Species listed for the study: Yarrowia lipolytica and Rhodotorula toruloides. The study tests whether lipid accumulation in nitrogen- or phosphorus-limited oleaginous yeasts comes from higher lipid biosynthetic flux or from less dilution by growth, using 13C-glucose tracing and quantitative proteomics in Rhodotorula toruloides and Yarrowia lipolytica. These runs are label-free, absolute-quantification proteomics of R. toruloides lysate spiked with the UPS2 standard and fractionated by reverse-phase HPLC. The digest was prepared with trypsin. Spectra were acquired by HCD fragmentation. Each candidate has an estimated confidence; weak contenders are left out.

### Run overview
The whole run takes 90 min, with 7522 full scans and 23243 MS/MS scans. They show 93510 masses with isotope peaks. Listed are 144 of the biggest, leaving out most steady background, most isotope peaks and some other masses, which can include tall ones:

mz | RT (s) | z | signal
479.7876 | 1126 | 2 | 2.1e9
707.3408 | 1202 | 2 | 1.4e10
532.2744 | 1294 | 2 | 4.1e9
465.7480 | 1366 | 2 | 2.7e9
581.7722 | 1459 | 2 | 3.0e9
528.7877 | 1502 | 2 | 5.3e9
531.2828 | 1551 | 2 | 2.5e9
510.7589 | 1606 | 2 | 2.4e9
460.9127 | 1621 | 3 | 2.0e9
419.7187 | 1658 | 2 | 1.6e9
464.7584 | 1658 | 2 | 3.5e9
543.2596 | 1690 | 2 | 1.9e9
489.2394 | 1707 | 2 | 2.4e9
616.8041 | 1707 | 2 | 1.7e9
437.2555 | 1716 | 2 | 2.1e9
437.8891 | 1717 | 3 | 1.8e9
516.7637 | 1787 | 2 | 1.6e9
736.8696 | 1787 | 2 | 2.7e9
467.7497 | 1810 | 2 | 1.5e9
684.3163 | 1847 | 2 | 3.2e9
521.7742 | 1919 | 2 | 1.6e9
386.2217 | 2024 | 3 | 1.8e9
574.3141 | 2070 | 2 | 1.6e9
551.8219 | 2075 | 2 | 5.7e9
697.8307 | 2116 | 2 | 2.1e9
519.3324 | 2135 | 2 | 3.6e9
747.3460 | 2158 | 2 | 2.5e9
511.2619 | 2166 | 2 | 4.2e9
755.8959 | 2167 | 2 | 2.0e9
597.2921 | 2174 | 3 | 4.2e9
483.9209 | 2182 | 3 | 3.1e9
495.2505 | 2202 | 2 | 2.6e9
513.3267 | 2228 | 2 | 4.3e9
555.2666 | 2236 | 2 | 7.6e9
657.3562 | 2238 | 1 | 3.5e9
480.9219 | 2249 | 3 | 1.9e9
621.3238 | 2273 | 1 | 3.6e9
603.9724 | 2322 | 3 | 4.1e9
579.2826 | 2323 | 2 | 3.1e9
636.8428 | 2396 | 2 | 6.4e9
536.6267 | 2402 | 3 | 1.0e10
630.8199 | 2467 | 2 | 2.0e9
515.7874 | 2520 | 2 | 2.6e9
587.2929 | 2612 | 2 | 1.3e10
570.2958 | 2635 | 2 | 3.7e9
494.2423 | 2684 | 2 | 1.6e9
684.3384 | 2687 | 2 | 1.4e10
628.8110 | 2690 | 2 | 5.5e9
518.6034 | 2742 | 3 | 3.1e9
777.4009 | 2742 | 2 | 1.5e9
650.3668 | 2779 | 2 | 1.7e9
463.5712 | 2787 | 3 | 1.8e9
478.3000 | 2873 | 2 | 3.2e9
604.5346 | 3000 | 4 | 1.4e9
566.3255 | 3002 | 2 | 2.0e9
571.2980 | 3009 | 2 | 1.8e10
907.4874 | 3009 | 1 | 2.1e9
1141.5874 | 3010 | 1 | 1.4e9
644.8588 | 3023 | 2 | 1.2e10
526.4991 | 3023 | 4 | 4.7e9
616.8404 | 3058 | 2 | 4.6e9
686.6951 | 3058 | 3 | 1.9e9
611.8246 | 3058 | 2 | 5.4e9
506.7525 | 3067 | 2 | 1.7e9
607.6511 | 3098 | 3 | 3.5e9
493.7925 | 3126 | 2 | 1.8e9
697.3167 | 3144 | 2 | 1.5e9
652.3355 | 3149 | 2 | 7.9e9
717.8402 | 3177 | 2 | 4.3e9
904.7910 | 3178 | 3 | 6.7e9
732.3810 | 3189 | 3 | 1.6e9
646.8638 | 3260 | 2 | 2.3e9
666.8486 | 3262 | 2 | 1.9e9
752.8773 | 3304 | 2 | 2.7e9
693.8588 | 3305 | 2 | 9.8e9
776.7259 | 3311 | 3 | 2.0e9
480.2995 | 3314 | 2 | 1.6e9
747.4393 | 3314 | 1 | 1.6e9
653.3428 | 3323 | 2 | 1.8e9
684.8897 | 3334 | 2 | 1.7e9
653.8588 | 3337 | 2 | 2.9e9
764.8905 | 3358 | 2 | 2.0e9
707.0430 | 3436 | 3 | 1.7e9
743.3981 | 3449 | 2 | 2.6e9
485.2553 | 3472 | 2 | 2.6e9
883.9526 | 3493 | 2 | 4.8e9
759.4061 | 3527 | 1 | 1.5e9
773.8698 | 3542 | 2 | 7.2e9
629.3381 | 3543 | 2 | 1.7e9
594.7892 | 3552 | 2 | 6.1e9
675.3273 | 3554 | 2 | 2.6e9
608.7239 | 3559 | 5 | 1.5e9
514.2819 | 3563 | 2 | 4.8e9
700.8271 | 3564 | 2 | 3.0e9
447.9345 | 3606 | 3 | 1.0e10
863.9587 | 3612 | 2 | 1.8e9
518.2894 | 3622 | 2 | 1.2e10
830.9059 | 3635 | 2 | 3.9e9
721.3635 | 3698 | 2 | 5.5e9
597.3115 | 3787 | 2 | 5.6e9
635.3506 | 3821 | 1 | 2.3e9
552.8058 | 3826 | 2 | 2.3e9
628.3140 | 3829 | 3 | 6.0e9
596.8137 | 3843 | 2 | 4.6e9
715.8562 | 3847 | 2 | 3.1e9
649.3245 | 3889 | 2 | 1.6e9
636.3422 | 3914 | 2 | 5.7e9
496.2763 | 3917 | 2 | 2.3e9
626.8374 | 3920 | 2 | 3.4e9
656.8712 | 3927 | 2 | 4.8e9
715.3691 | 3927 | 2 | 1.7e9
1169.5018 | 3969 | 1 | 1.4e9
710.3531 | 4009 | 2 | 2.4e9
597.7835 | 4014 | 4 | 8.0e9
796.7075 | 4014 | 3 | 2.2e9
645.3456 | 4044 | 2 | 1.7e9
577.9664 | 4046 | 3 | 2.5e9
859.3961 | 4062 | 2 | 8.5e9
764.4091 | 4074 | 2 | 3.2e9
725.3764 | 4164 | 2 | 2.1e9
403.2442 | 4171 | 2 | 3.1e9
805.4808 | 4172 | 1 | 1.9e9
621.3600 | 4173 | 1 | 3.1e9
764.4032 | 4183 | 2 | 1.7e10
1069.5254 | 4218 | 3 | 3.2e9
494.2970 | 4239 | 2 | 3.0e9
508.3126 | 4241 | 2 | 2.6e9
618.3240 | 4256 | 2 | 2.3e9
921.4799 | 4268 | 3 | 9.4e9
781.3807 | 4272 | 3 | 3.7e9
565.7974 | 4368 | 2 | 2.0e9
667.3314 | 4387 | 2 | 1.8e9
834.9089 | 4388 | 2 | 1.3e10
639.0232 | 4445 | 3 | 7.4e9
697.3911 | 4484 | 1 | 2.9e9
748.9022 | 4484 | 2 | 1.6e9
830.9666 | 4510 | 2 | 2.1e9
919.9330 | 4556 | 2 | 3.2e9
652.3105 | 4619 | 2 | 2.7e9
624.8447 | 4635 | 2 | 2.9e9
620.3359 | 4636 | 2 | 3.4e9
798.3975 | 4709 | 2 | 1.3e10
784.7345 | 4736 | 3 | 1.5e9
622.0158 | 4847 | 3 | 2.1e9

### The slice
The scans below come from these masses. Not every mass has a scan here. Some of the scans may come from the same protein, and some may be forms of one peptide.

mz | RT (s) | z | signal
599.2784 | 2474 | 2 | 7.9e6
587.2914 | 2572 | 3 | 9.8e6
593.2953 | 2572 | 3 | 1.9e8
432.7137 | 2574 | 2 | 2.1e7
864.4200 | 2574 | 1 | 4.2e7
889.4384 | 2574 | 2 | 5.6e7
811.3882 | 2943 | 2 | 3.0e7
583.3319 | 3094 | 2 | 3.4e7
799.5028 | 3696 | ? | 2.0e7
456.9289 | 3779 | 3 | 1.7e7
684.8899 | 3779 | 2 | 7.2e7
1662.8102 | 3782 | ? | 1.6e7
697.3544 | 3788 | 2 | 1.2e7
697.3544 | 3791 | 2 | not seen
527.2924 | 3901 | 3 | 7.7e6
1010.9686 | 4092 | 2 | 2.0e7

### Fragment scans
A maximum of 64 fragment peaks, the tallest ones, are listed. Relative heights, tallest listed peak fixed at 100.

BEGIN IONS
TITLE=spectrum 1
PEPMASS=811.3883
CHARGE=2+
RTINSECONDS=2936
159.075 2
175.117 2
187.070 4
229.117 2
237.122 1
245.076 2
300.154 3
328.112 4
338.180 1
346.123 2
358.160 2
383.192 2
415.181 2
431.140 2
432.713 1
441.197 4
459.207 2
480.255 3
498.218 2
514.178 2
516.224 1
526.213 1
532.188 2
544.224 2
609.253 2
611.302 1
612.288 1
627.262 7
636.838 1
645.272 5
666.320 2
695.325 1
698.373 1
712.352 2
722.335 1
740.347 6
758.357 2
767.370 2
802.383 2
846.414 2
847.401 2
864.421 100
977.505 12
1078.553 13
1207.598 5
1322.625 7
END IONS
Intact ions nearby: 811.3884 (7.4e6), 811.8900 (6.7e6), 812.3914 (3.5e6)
Proposed peptide: GEIDETIPTGEAAYR
Estimated probability: 99%
Peaks accounted for: 175.117 -> y1, 338.180 -> y2, 480.255 -> y4, 666.320 -> y6, 767.370 -> y7, 864.421 -> y8, 432.713 -> y8^2+, 977.505 -> y9, 1078.553 -> y10, 1207.598 -> y11, 1322.625 -> y12, 187.070 -> b2, 300.154 -> b3, 415.181 -> b4, 544.224 -> b5, 645.272 -> b6, 758.357 -> b7, 846.414 -> y8-H2O, 847.401 -> y8-NH3, 526.213 -> b5-H2O, 627.262 -> b6-H2O, 740.347 -> b7-H2O, 159.075 -> a2, 802.383 -> precursor-H2O^2+, 229.117 -> internal ID, 245.076 -> internal DE, 328.112 -> internal DET-H2O, 346.123 -> internal DET, 358.160 -> internal EID, 459.207 -> internal IDET

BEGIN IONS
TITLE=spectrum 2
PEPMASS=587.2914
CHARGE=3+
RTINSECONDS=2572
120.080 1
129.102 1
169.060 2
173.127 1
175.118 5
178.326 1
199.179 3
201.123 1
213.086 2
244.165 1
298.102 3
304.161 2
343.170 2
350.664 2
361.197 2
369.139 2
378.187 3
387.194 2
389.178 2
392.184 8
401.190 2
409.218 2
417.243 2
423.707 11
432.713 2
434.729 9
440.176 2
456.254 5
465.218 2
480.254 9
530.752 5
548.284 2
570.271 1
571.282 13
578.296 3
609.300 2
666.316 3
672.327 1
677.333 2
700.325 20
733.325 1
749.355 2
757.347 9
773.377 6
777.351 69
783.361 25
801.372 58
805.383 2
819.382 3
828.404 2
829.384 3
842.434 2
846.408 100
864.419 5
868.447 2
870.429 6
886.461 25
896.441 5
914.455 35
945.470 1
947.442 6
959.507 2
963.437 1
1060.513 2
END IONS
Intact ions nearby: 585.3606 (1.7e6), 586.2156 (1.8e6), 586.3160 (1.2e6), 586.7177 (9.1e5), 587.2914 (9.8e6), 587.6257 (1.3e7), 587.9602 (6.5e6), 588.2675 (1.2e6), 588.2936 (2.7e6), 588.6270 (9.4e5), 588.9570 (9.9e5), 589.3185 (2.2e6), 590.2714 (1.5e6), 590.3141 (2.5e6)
Against scan 1, the neutral mass is about 138.09 Da heavier. Shared peaks include that scan's y1, y4 and y6.
Proposed peptide: RGEIDETIPT[Dehydrated]GEAAYR
Estimated probability: 90%
Peaks accounted for: 175.118 -> y1, 409.218 -> y3, 480.254 -> y4, 609.300 -> y5, 666.316 -> y6, 749.355 -> y7, 846.408 -> y8, 423.707 -> y8^2+, 343.170 -> b3, 456.254 -> b4, 571.282 -> b5, 700.325 -> b6, 350.664 -> b6^2+, 801.372 -> b7, 401.190 -> b7^2+, 914.455 -> b8, 828.404 -> y8-H2O, 829.384 -> y8-NH3, 783.361 -> b7-H2O, 392.184 -> b7-H2O^2+, 896.441 -> b8-H2O, 672.327 -> a6, 773.377 -> a7, 886.461 -> a8

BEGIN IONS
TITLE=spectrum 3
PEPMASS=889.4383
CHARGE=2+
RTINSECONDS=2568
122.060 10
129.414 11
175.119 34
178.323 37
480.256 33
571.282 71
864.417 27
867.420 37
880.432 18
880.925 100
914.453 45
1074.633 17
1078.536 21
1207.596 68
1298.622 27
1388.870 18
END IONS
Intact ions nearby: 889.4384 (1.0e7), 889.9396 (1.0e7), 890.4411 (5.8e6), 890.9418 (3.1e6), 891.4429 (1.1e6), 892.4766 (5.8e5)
Relative to scan 2, this peptide measures about 18.01 Da heavier. The peaks in common include scan 2's b5, b8, y1 and y4. Moved by the same mass: that scan's y8 to 864.417.
Proposed peptide: RGEIDETIPTGEAAYR
Estimated probability: 90%
Peaks accounted for: 175.119 -> y1, 480.256 -> y4, 864.417 -> y8, 1078.536 -> y10, 1207.596 -> y11, 571.282 -> b5, 914.453 -> b8, 1298.622 -> b12, 880.432 -> precursor-H2O^2+, 880.925 -> precursor-NH3^2+

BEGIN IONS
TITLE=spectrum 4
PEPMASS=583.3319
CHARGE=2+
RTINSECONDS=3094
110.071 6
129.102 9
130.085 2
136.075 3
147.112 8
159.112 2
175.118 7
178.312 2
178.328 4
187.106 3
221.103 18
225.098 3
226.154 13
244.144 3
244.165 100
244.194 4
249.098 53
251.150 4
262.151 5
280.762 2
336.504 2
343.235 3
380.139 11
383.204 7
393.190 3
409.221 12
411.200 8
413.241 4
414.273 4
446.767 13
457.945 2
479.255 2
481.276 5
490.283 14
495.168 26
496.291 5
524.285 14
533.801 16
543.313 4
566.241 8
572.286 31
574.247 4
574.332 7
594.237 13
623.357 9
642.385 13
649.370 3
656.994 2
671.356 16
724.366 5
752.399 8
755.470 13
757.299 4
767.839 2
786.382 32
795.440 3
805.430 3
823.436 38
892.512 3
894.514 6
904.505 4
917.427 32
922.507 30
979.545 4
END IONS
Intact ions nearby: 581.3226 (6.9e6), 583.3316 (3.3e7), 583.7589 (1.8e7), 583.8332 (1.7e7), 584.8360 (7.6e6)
Proposed peptide: [Acetyl]-SSATLHIAVPK
Estimated probability: 50%
Peaks accounted for: 147.112 -> y1, 244.165 -> y2, 343.235 -> y3, 414.273 -> y4, 752.399 -> b7, 823.436 -> b8, 922.507 -> b9, 129.102 -> y1-H2O, 130.085 -> y1-NH3, 226.154 -> y2-H2O, 805.430 -> b8-H2O, 904.505 -> b9-H2O, 795.440 -> a8, 894.514 -> a9, 574.332 -> precursor-H2O^2+, 110.071 -> imm(H)

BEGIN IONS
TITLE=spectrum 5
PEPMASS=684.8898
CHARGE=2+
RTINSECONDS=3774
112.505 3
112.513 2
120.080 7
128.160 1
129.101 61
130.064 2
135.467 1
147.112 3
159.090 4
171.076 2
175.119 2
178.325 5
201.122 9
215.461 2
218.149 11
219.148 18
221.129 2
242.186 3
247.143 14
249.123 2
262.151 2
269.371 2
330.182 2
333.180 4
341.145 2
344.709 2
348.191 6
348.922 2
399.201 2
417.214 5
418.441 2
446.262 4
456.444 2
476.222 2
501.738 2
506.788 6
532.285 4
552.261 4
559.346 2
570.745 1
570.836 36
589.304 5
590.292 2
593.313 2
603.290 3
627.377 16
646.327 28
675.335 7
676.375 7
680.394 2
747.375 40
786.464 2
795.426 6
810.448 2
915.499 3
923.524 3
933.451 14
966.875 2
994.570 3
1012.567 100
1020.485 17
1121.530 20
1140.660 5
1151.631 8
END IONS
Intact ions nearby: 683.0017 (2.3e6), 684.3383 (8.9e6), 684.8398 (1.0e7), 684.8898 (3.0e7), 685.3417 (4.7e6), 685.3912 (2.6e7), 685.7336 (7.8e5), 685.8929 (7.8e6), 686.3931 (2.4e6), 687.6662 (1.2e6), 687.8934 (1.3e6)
Proposed peptide: DIKPENLLLDAK
Estimated probability: 99%
Peaks accounted for: 147.112 -> y1, 218.149 -> y2, 333.180 -> y3, 446.262 -> y4, 559.346 -> y5, 786.464 -> y7, 1012.567 -> y9, 506.788 -> y9^2+, 1140.660 -> y10, 570.836 -> y10^2+, 627.377 -> y11^2+, 810.448 -> b7, 923.524 -> b8, 1151.631 -> b10, 129.101 -> y1-H2O, 994.570 -> y9-H2O, 201.122 -> a2, 676.375 -> precursor-NH3^2+, 242.186 -> internal IK, 341.145 -> internal PEN, 680.394 -> internal PENLLL
Probable second peptide in the scan: VFTSWTGGGAAASR [z=2] - 175.119 -> y1, 247.143 -> b2, 262.151 -> y2, 348.191 -> b3, 532.285 -> y6, 589.304 -> y7, 646.327 -> y8, 747.375 -> y9, 933.451 -> y10, 1020.485 -> y11, 1121.530 -> y12

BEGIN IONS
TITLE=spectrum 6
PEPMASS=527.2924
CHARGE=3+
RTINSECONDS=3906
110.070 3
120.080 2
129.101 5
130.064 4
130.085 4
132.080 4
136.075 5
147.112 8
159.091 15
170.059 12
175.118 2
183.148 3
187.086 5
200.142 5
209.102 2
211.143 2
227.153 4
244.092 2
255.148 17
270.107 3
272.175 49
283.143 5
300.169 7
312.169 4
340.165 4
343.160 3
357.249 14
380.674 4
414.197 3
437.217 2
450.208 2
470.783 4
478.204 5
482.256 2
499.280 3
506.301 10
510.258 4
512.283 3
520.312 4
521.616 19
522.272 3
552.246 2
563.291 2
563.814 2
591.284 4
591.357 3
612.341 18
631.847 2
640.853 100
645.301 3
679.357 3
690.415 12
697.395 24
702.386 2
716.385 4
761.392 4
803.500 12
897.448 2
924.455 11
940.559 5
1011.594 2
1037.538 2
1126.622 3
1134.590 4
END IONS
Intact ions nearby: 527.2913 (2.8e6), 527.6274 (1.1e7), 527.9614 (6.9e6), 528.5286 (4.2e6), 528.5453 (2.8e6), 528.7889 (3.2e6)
Proposed peptide: WIGPDAHIVAYPIK
Estimated probability: 99%
Peaks accounted for: 147.112 -> y1, 357.249 -> y3, 520.312 -> y4, 690.415 -> y6, 803.500 -> y7, 940.559 -> y8, 470.783 -> y8^2+, 1011.594 -> y9, 506.301 -> y9^2+, 1126.622 -> y10, 563.814 -> y10^2+, 612.341 -> y11^2+, 640.853 -> y12^2+, 697.395 -> y13^2+, 300.169 -> b2, 129.101 -> y1-H2O, 130.085 -> y1-NH3, 631.847 -> y12-H2O^2+, 272.175 -> a2, 521.616 -> precursor-NH3^3+, 183.148 -> internal PI-CO, 209.102 -> internal AH, 211.143 -> internal PI, 270.107 -> internal GPD, 110.070 -> imm(H), 136.075 -> imm(Y), 159.091 -> imm(W)

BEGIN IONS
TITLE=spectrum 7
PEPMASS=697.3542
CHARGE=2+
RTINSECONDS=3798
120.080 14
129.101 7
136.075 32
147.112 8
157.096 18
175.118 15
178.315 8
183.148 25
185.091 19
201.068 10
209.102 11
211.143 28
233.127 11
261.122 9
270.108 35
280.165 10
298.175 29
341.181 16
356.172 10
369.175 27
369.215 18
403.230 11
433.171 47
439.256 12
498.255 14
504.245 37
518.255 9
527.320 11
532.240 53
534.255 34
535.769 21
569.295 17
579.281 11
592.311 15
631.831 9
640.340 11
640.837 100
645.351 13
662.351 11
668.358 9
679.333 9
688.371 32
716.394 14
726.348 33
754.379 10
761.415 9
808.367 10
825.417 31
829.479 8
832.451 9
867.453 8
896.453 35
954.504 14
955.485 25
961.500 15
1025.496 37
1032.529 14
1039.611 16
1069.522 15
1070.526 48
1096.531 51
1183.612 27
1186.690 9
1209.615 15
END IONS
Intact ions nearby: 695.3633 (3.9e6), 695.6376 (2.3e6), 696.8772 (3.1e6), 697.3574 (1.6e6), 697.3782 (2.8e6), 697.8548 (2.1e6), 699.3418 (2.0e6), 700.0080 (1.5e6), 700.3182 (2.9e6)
Proposed peptide: SPLAEAVFADM[Oxidation]VK
Estimated probability: 99%
Peaks accounted for: 147.112 -> y1, 579.281 -> y5, 726.348 -> y6, 825.417 -> y7, 896.453 -> y8, 1025.496 -> y9, 1096.531 -> y10, 1209.615 -> y11, 185.091 -> b2, 298.175 -> b3, 369.215 -> b4, 498.255 -> b5, 569.295 -> b6, 668.358 -> b7, 129.101 -> y1-H2O, 662.351 -> y6-CH4SO, 761.415 -> y7-CH4SO, 832.451 -> y8-CH4SO, 961.500 -> y9-CH4SO, 504.245 -> y9-H2O^2+, 1032.529 -> y10-CH4SO, 280.165 -> b3-H2O, 157.096 -> a2, 433.171 -> internal ADM[Oxidation]V, 120.080 -> imm(F)

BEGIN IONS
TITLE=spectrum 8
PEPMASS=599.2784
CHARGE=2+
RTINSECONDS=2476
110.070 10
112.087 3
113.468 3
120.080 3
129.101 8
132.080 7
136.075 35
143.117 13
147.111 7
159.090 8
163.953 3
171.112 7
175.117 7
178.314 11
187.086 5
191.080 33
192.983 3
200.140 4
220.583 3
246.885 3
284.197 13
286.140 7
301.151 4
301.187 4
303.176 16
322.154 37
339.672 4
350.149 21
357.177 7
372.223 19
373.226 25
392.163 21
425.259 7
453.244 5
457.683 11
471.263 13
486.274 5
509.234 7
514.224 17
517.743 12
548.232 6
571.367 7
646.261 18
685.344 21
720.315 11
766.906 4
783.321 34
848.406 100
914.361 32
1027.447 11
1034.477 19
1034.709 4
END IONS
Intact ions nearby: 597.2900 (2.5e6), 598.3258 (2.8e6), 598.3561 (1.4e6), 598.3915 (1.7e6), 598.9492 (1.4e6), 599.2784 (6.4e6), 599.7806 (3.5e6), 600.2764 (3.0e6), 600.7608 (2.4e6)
Proposed peptide: YWYC[Nethylmaleimide]RPGK
Estimated probability: 80%
Peaks accounted for: 147.111 -> y1, 301.187 -> y3, 685.344 -> y5, 848.406 -> y6, 1034.477 -> y7, 517.743 -> y7^2+, 350.149 -> b2, 129.101 -> y1-H2O, 509.234 -> y7-NH3^2+, 322.154 -> a2, 112.087 -> imm(R-NH3), 136.075 -> imm(Y), 159.090 -> imm(W)

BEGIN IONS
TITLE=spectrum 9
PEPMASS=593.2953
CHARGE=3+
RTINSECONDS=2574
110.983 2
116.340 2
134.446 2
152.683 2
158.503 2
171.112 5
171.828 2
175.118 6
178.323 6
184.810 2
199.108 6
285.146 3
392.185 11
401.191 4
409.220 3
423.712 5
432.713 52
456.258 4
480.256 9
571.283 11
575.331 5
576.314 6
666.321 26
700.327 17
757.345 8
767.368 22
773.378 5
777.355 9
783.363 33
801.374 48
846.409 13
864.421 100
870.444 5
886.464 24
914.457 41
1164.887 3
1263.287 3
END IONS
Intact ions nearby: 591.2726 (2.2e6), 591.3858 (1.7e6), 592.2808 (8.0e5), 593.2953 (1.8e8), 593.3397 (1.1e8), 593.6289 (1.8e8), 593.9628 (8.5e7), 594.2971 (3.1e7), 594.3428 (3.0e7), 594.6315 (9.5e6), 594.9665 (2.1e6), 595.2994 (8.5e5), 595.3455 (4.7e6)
The same neutral mass as scan 3, in a different charge state and at about the same time. Shared peaks include that scan's b5, b8, y1, y4 and y8.
Proposed peptide: RGEIDETIPTGEAAYR
Estimated probability: 99%
Peaks accounted for: 175.118 -> y1, 409.220 -> y3, 480.256 -> y4, 666.321 -> y6, 767.368 -> y7, 864.421 -> y8, 432.713 -> y8^2+, 456.258 -> b4, 571.283 -> b5, 700.327 -> b6, 801.374 -> b7, 401.191 -> b7^2+, 914.457 -> b8, 846.409 -> y8-H2O, 423.712 -> y8-H2O^2+, 783.363 -> b7-H2O, 392.185 -> b7-H2O^2+, 773.378 -> a7, 886.464 -> a8, 171.112 -> internal PT-CO, 199.108 -> internal PT

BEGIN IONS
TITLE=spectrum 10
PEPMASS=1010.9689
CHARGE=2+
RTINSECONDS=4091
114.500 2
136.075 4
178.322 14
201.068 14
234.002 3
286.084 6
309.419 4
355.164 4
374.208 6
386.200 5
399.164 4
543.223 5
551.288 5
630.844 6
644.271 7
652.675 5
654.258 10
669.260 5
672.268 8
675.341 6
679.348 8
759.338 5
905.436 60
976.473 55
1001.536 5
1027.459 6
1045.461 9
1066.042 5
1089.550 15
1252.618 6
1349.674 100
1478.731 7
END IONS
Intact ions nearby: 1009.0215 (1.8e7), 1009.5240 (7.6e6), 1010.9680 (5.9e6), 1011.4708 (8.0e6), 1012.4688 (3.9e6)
Proposed peptide: GLC[Nethylmaleimide]GSEPYIAPEQFEQK
Estimated probability: 99%
Peaks accounted for: 551.288 -> y4, 679.348 -> y5, 905.436 -> y7, 976.473 -> y8, 1089.550 -> y9, 1252.618 -> y10, 1349.674 -> y11, 675.341 -> y11^2+, 1478.731 -> y12, 399.164 -> b3, 543.223 -> b5, 672.268 -> b6, 1045.461 -> b9, 386.200 -> y3-H2O, 654.258 -> b6-H2O, 1027.459 -> b9-H2O, 644.271 -> a6, 286.084 -> internal C[Nethylmaleimide]G, 355.164 -> internal PEQ, 374.208 -> internal PYI, 136.075 -> imm(Y)

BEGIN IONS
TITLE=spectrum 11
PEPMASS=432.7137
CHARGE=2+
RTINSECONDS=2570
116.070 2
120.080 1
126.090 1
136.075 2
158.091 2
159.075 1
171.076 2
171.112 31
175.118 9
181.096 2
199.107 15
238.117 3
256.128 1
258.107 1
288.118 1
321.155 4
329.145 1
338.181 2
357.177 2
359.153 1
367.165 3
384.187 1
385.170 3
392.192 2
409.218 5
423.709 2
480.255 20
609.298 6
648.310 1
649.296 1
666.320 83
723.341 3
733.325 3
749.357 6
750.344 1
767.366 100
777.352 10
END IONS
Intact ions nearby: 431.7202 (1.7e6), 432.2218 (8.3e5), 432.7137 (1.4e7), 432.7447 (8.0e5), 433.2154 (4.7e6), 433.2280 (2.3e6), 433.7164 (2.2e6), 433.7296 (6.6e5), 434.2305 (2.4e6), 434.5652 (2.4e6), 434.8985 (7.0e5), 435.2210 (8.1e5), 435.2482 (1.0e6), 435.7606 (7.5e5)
Relative to scan 1, this peptide measures about 757.35 Da lighter. Shared peaks include scan 1's y1, y2, y4, y6 and y7.
Proposed peptide: PTGEAAYR
Estimated probability: 99%
Peaks accounted for: 175.118 -> y1, 338.181 -> y2, 409.218 -> y3, 480.255 -> y4, 609.298 -> y5, 666.320 -> y6, 767.366 -> y7, 384.187 -> y7^2+, 199.107 -> b2, 256.128 -> b3, 385.170 -> b4, 158.091 -> y1-NH3, 321.155 -> y2-NH3, 392.192 -> y3-NH3, 648.310 -> y6-H2O, 649.296 -> y6-NH3, 749.357 -> y7-H2O, 750.344 -> y7-NH3, 181.096 -> b2-H2O, 238.117 -> b3-H2O, 171.112 -> a2, 357.177 -> a4, 423.709 -> precursor-H2O^2+, 159.075 -> internal TG, 258.107 -> internal GEA, 288.118 -> internal TGE, 329.145 -> internal GEAA, 359.153 -> internal TGEA, 136.075 -> imm(Y)

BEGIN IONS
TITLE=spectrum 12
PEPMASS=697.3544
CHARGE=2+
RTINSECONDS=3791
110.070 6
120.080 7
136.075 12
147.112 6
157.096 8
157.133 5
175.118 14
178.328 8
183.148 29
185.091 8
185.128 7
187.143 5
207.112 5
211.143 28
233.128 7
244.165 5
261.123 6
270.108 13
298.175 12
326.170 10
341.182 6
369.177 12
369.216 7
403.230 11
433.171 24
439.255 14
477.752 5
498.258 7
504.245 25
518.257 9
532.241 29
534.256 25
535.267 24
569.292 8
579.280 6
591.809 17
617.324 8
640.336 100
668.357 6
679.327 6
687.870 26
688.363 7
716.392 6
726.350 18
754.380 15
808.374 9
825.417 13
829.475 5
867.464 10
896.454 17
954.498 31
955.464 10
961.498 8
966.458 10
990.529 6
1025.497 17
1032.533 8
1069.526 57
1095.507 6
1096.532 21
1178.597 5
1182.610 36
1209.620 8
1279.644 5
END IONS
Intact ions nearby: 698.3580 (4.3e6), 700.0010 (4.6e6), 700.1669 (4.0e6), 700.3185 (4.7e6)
Same precursor as scan 7 and at about the same time. The peaks in common include scan 7's y1, y5, y6, y7, y8, y9, y10 and y11.
Proposed peptide: SPLAEAVFADM[Oxidation]VK
Estimated probability: 99%
Peaks accounted for: 147.112 -> y1, 579.280 -> y5, 726.350 -> y6, 825.417 -> y7, 896.454 -> y8, 1025.497 -> y9, 1096.532 -> y10, 1209.620 -> y11, 185.091 -> b2, 298.175 -> b3, 369.216 -> b4, 498.258 -> b5, 569.292 -> b6, 668.357 -> b7, 961.498 -> y9-CH4SO, 504.245 -> y9-H2O^2+, 1032.533 -> y10-CH4SO, 157.096 -> a2, 433.171 -> internal ADM[Oxidation]V, 120.080 -> imm(F)

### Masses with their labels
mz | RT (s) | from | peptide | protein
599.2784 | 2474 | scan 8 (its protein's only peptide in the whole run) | YWYC[Nethylmaleimide]RPGK (uncertain) | Glutamate decarboxylase (A0A2S9ZZK6), if the peptide is right (rests on one peptide)
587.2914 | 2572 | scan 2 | RGEIDETIPT[Dehydrated]GEAAYR | FAD-binding domain-containing protein (A0A2T0A0D9)
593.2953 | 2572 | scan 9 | RGEIDETIPTGEAAYR | FAD-binding domain-containing protein (A0A2T0A0D9)
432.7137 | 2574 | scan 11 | PTGEAAYR | FAD-binding domain-containing protein (A0A2T0A0D9)
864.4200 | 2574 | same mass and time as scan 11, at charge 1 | PTGEAAYR | FAD-binding domain-containing protein (A0A2T0A0D9)
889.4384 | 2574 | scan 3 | RGEIDETIPTGEAAYR | FAD-binding domain-containing protein (A0A2T0A0D9)
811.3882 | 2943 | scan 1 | GEIDETIPTGEAAYR | FAD-binding domain-containing protein (A0A2T0A0D9)
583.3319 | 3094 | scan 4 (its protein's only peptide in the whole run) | [Acetyl]-SSATLHIAVPK (uncertain) | RHTO0S11e05776g1_1 (A0A061B7I4), if the peptide is right (rests on one peptide)
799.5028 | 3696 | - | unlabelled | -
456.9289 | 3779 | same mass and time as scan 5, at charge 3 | DIKPENLLLDAK | non-specific serine/threonine protein kinase (A0A0K3CLW8)
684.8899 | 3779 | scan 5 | DIKPENLLLDAK | non-specific serine/threonine protein kinase (A0A0K3CLW8)
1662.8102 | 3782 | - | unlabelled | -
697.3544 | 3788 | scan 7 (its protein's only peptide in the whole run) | SPLAEAVFADM[Oxidation]VK | RHTO0S02e12222g1_1 (A0A061AI31) (rests on one peptide)
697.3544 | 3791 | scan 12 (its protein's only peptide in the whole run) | SPLAEAVFADM[Oxidation]VK | RHTO0S02e12222g1_1 (A0A061AI31) (rests on one peptide)
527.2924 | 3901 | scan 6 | WIGPDAHIVAYPIK | FAD-binding domain-containing protein (A0A2T0A0D9)
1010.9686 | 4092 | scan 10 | GLC[Nethylmaleimide]GSEPYIAPEQFEQK | non-specific serine/threonine protein kinase (A0A0K3CLW8)

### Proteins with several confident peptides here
- Scans 1, 2, 3, 6, 9 and 11: 4 peptides of FAD-binding domain-containing protein (AAT19DRAFT_10338, A0A2T0A0D9). These scans cover residues 189-204 and 230-243 of its 439 residues.
- Scans 5 and 10: 2 peptides of non-specific serine/threonine protein kinase (FGENESH: predicted gene_11.295, A0A0K3CLW8). These scans cover residues 588-599 and 626-642 of its 750 residues.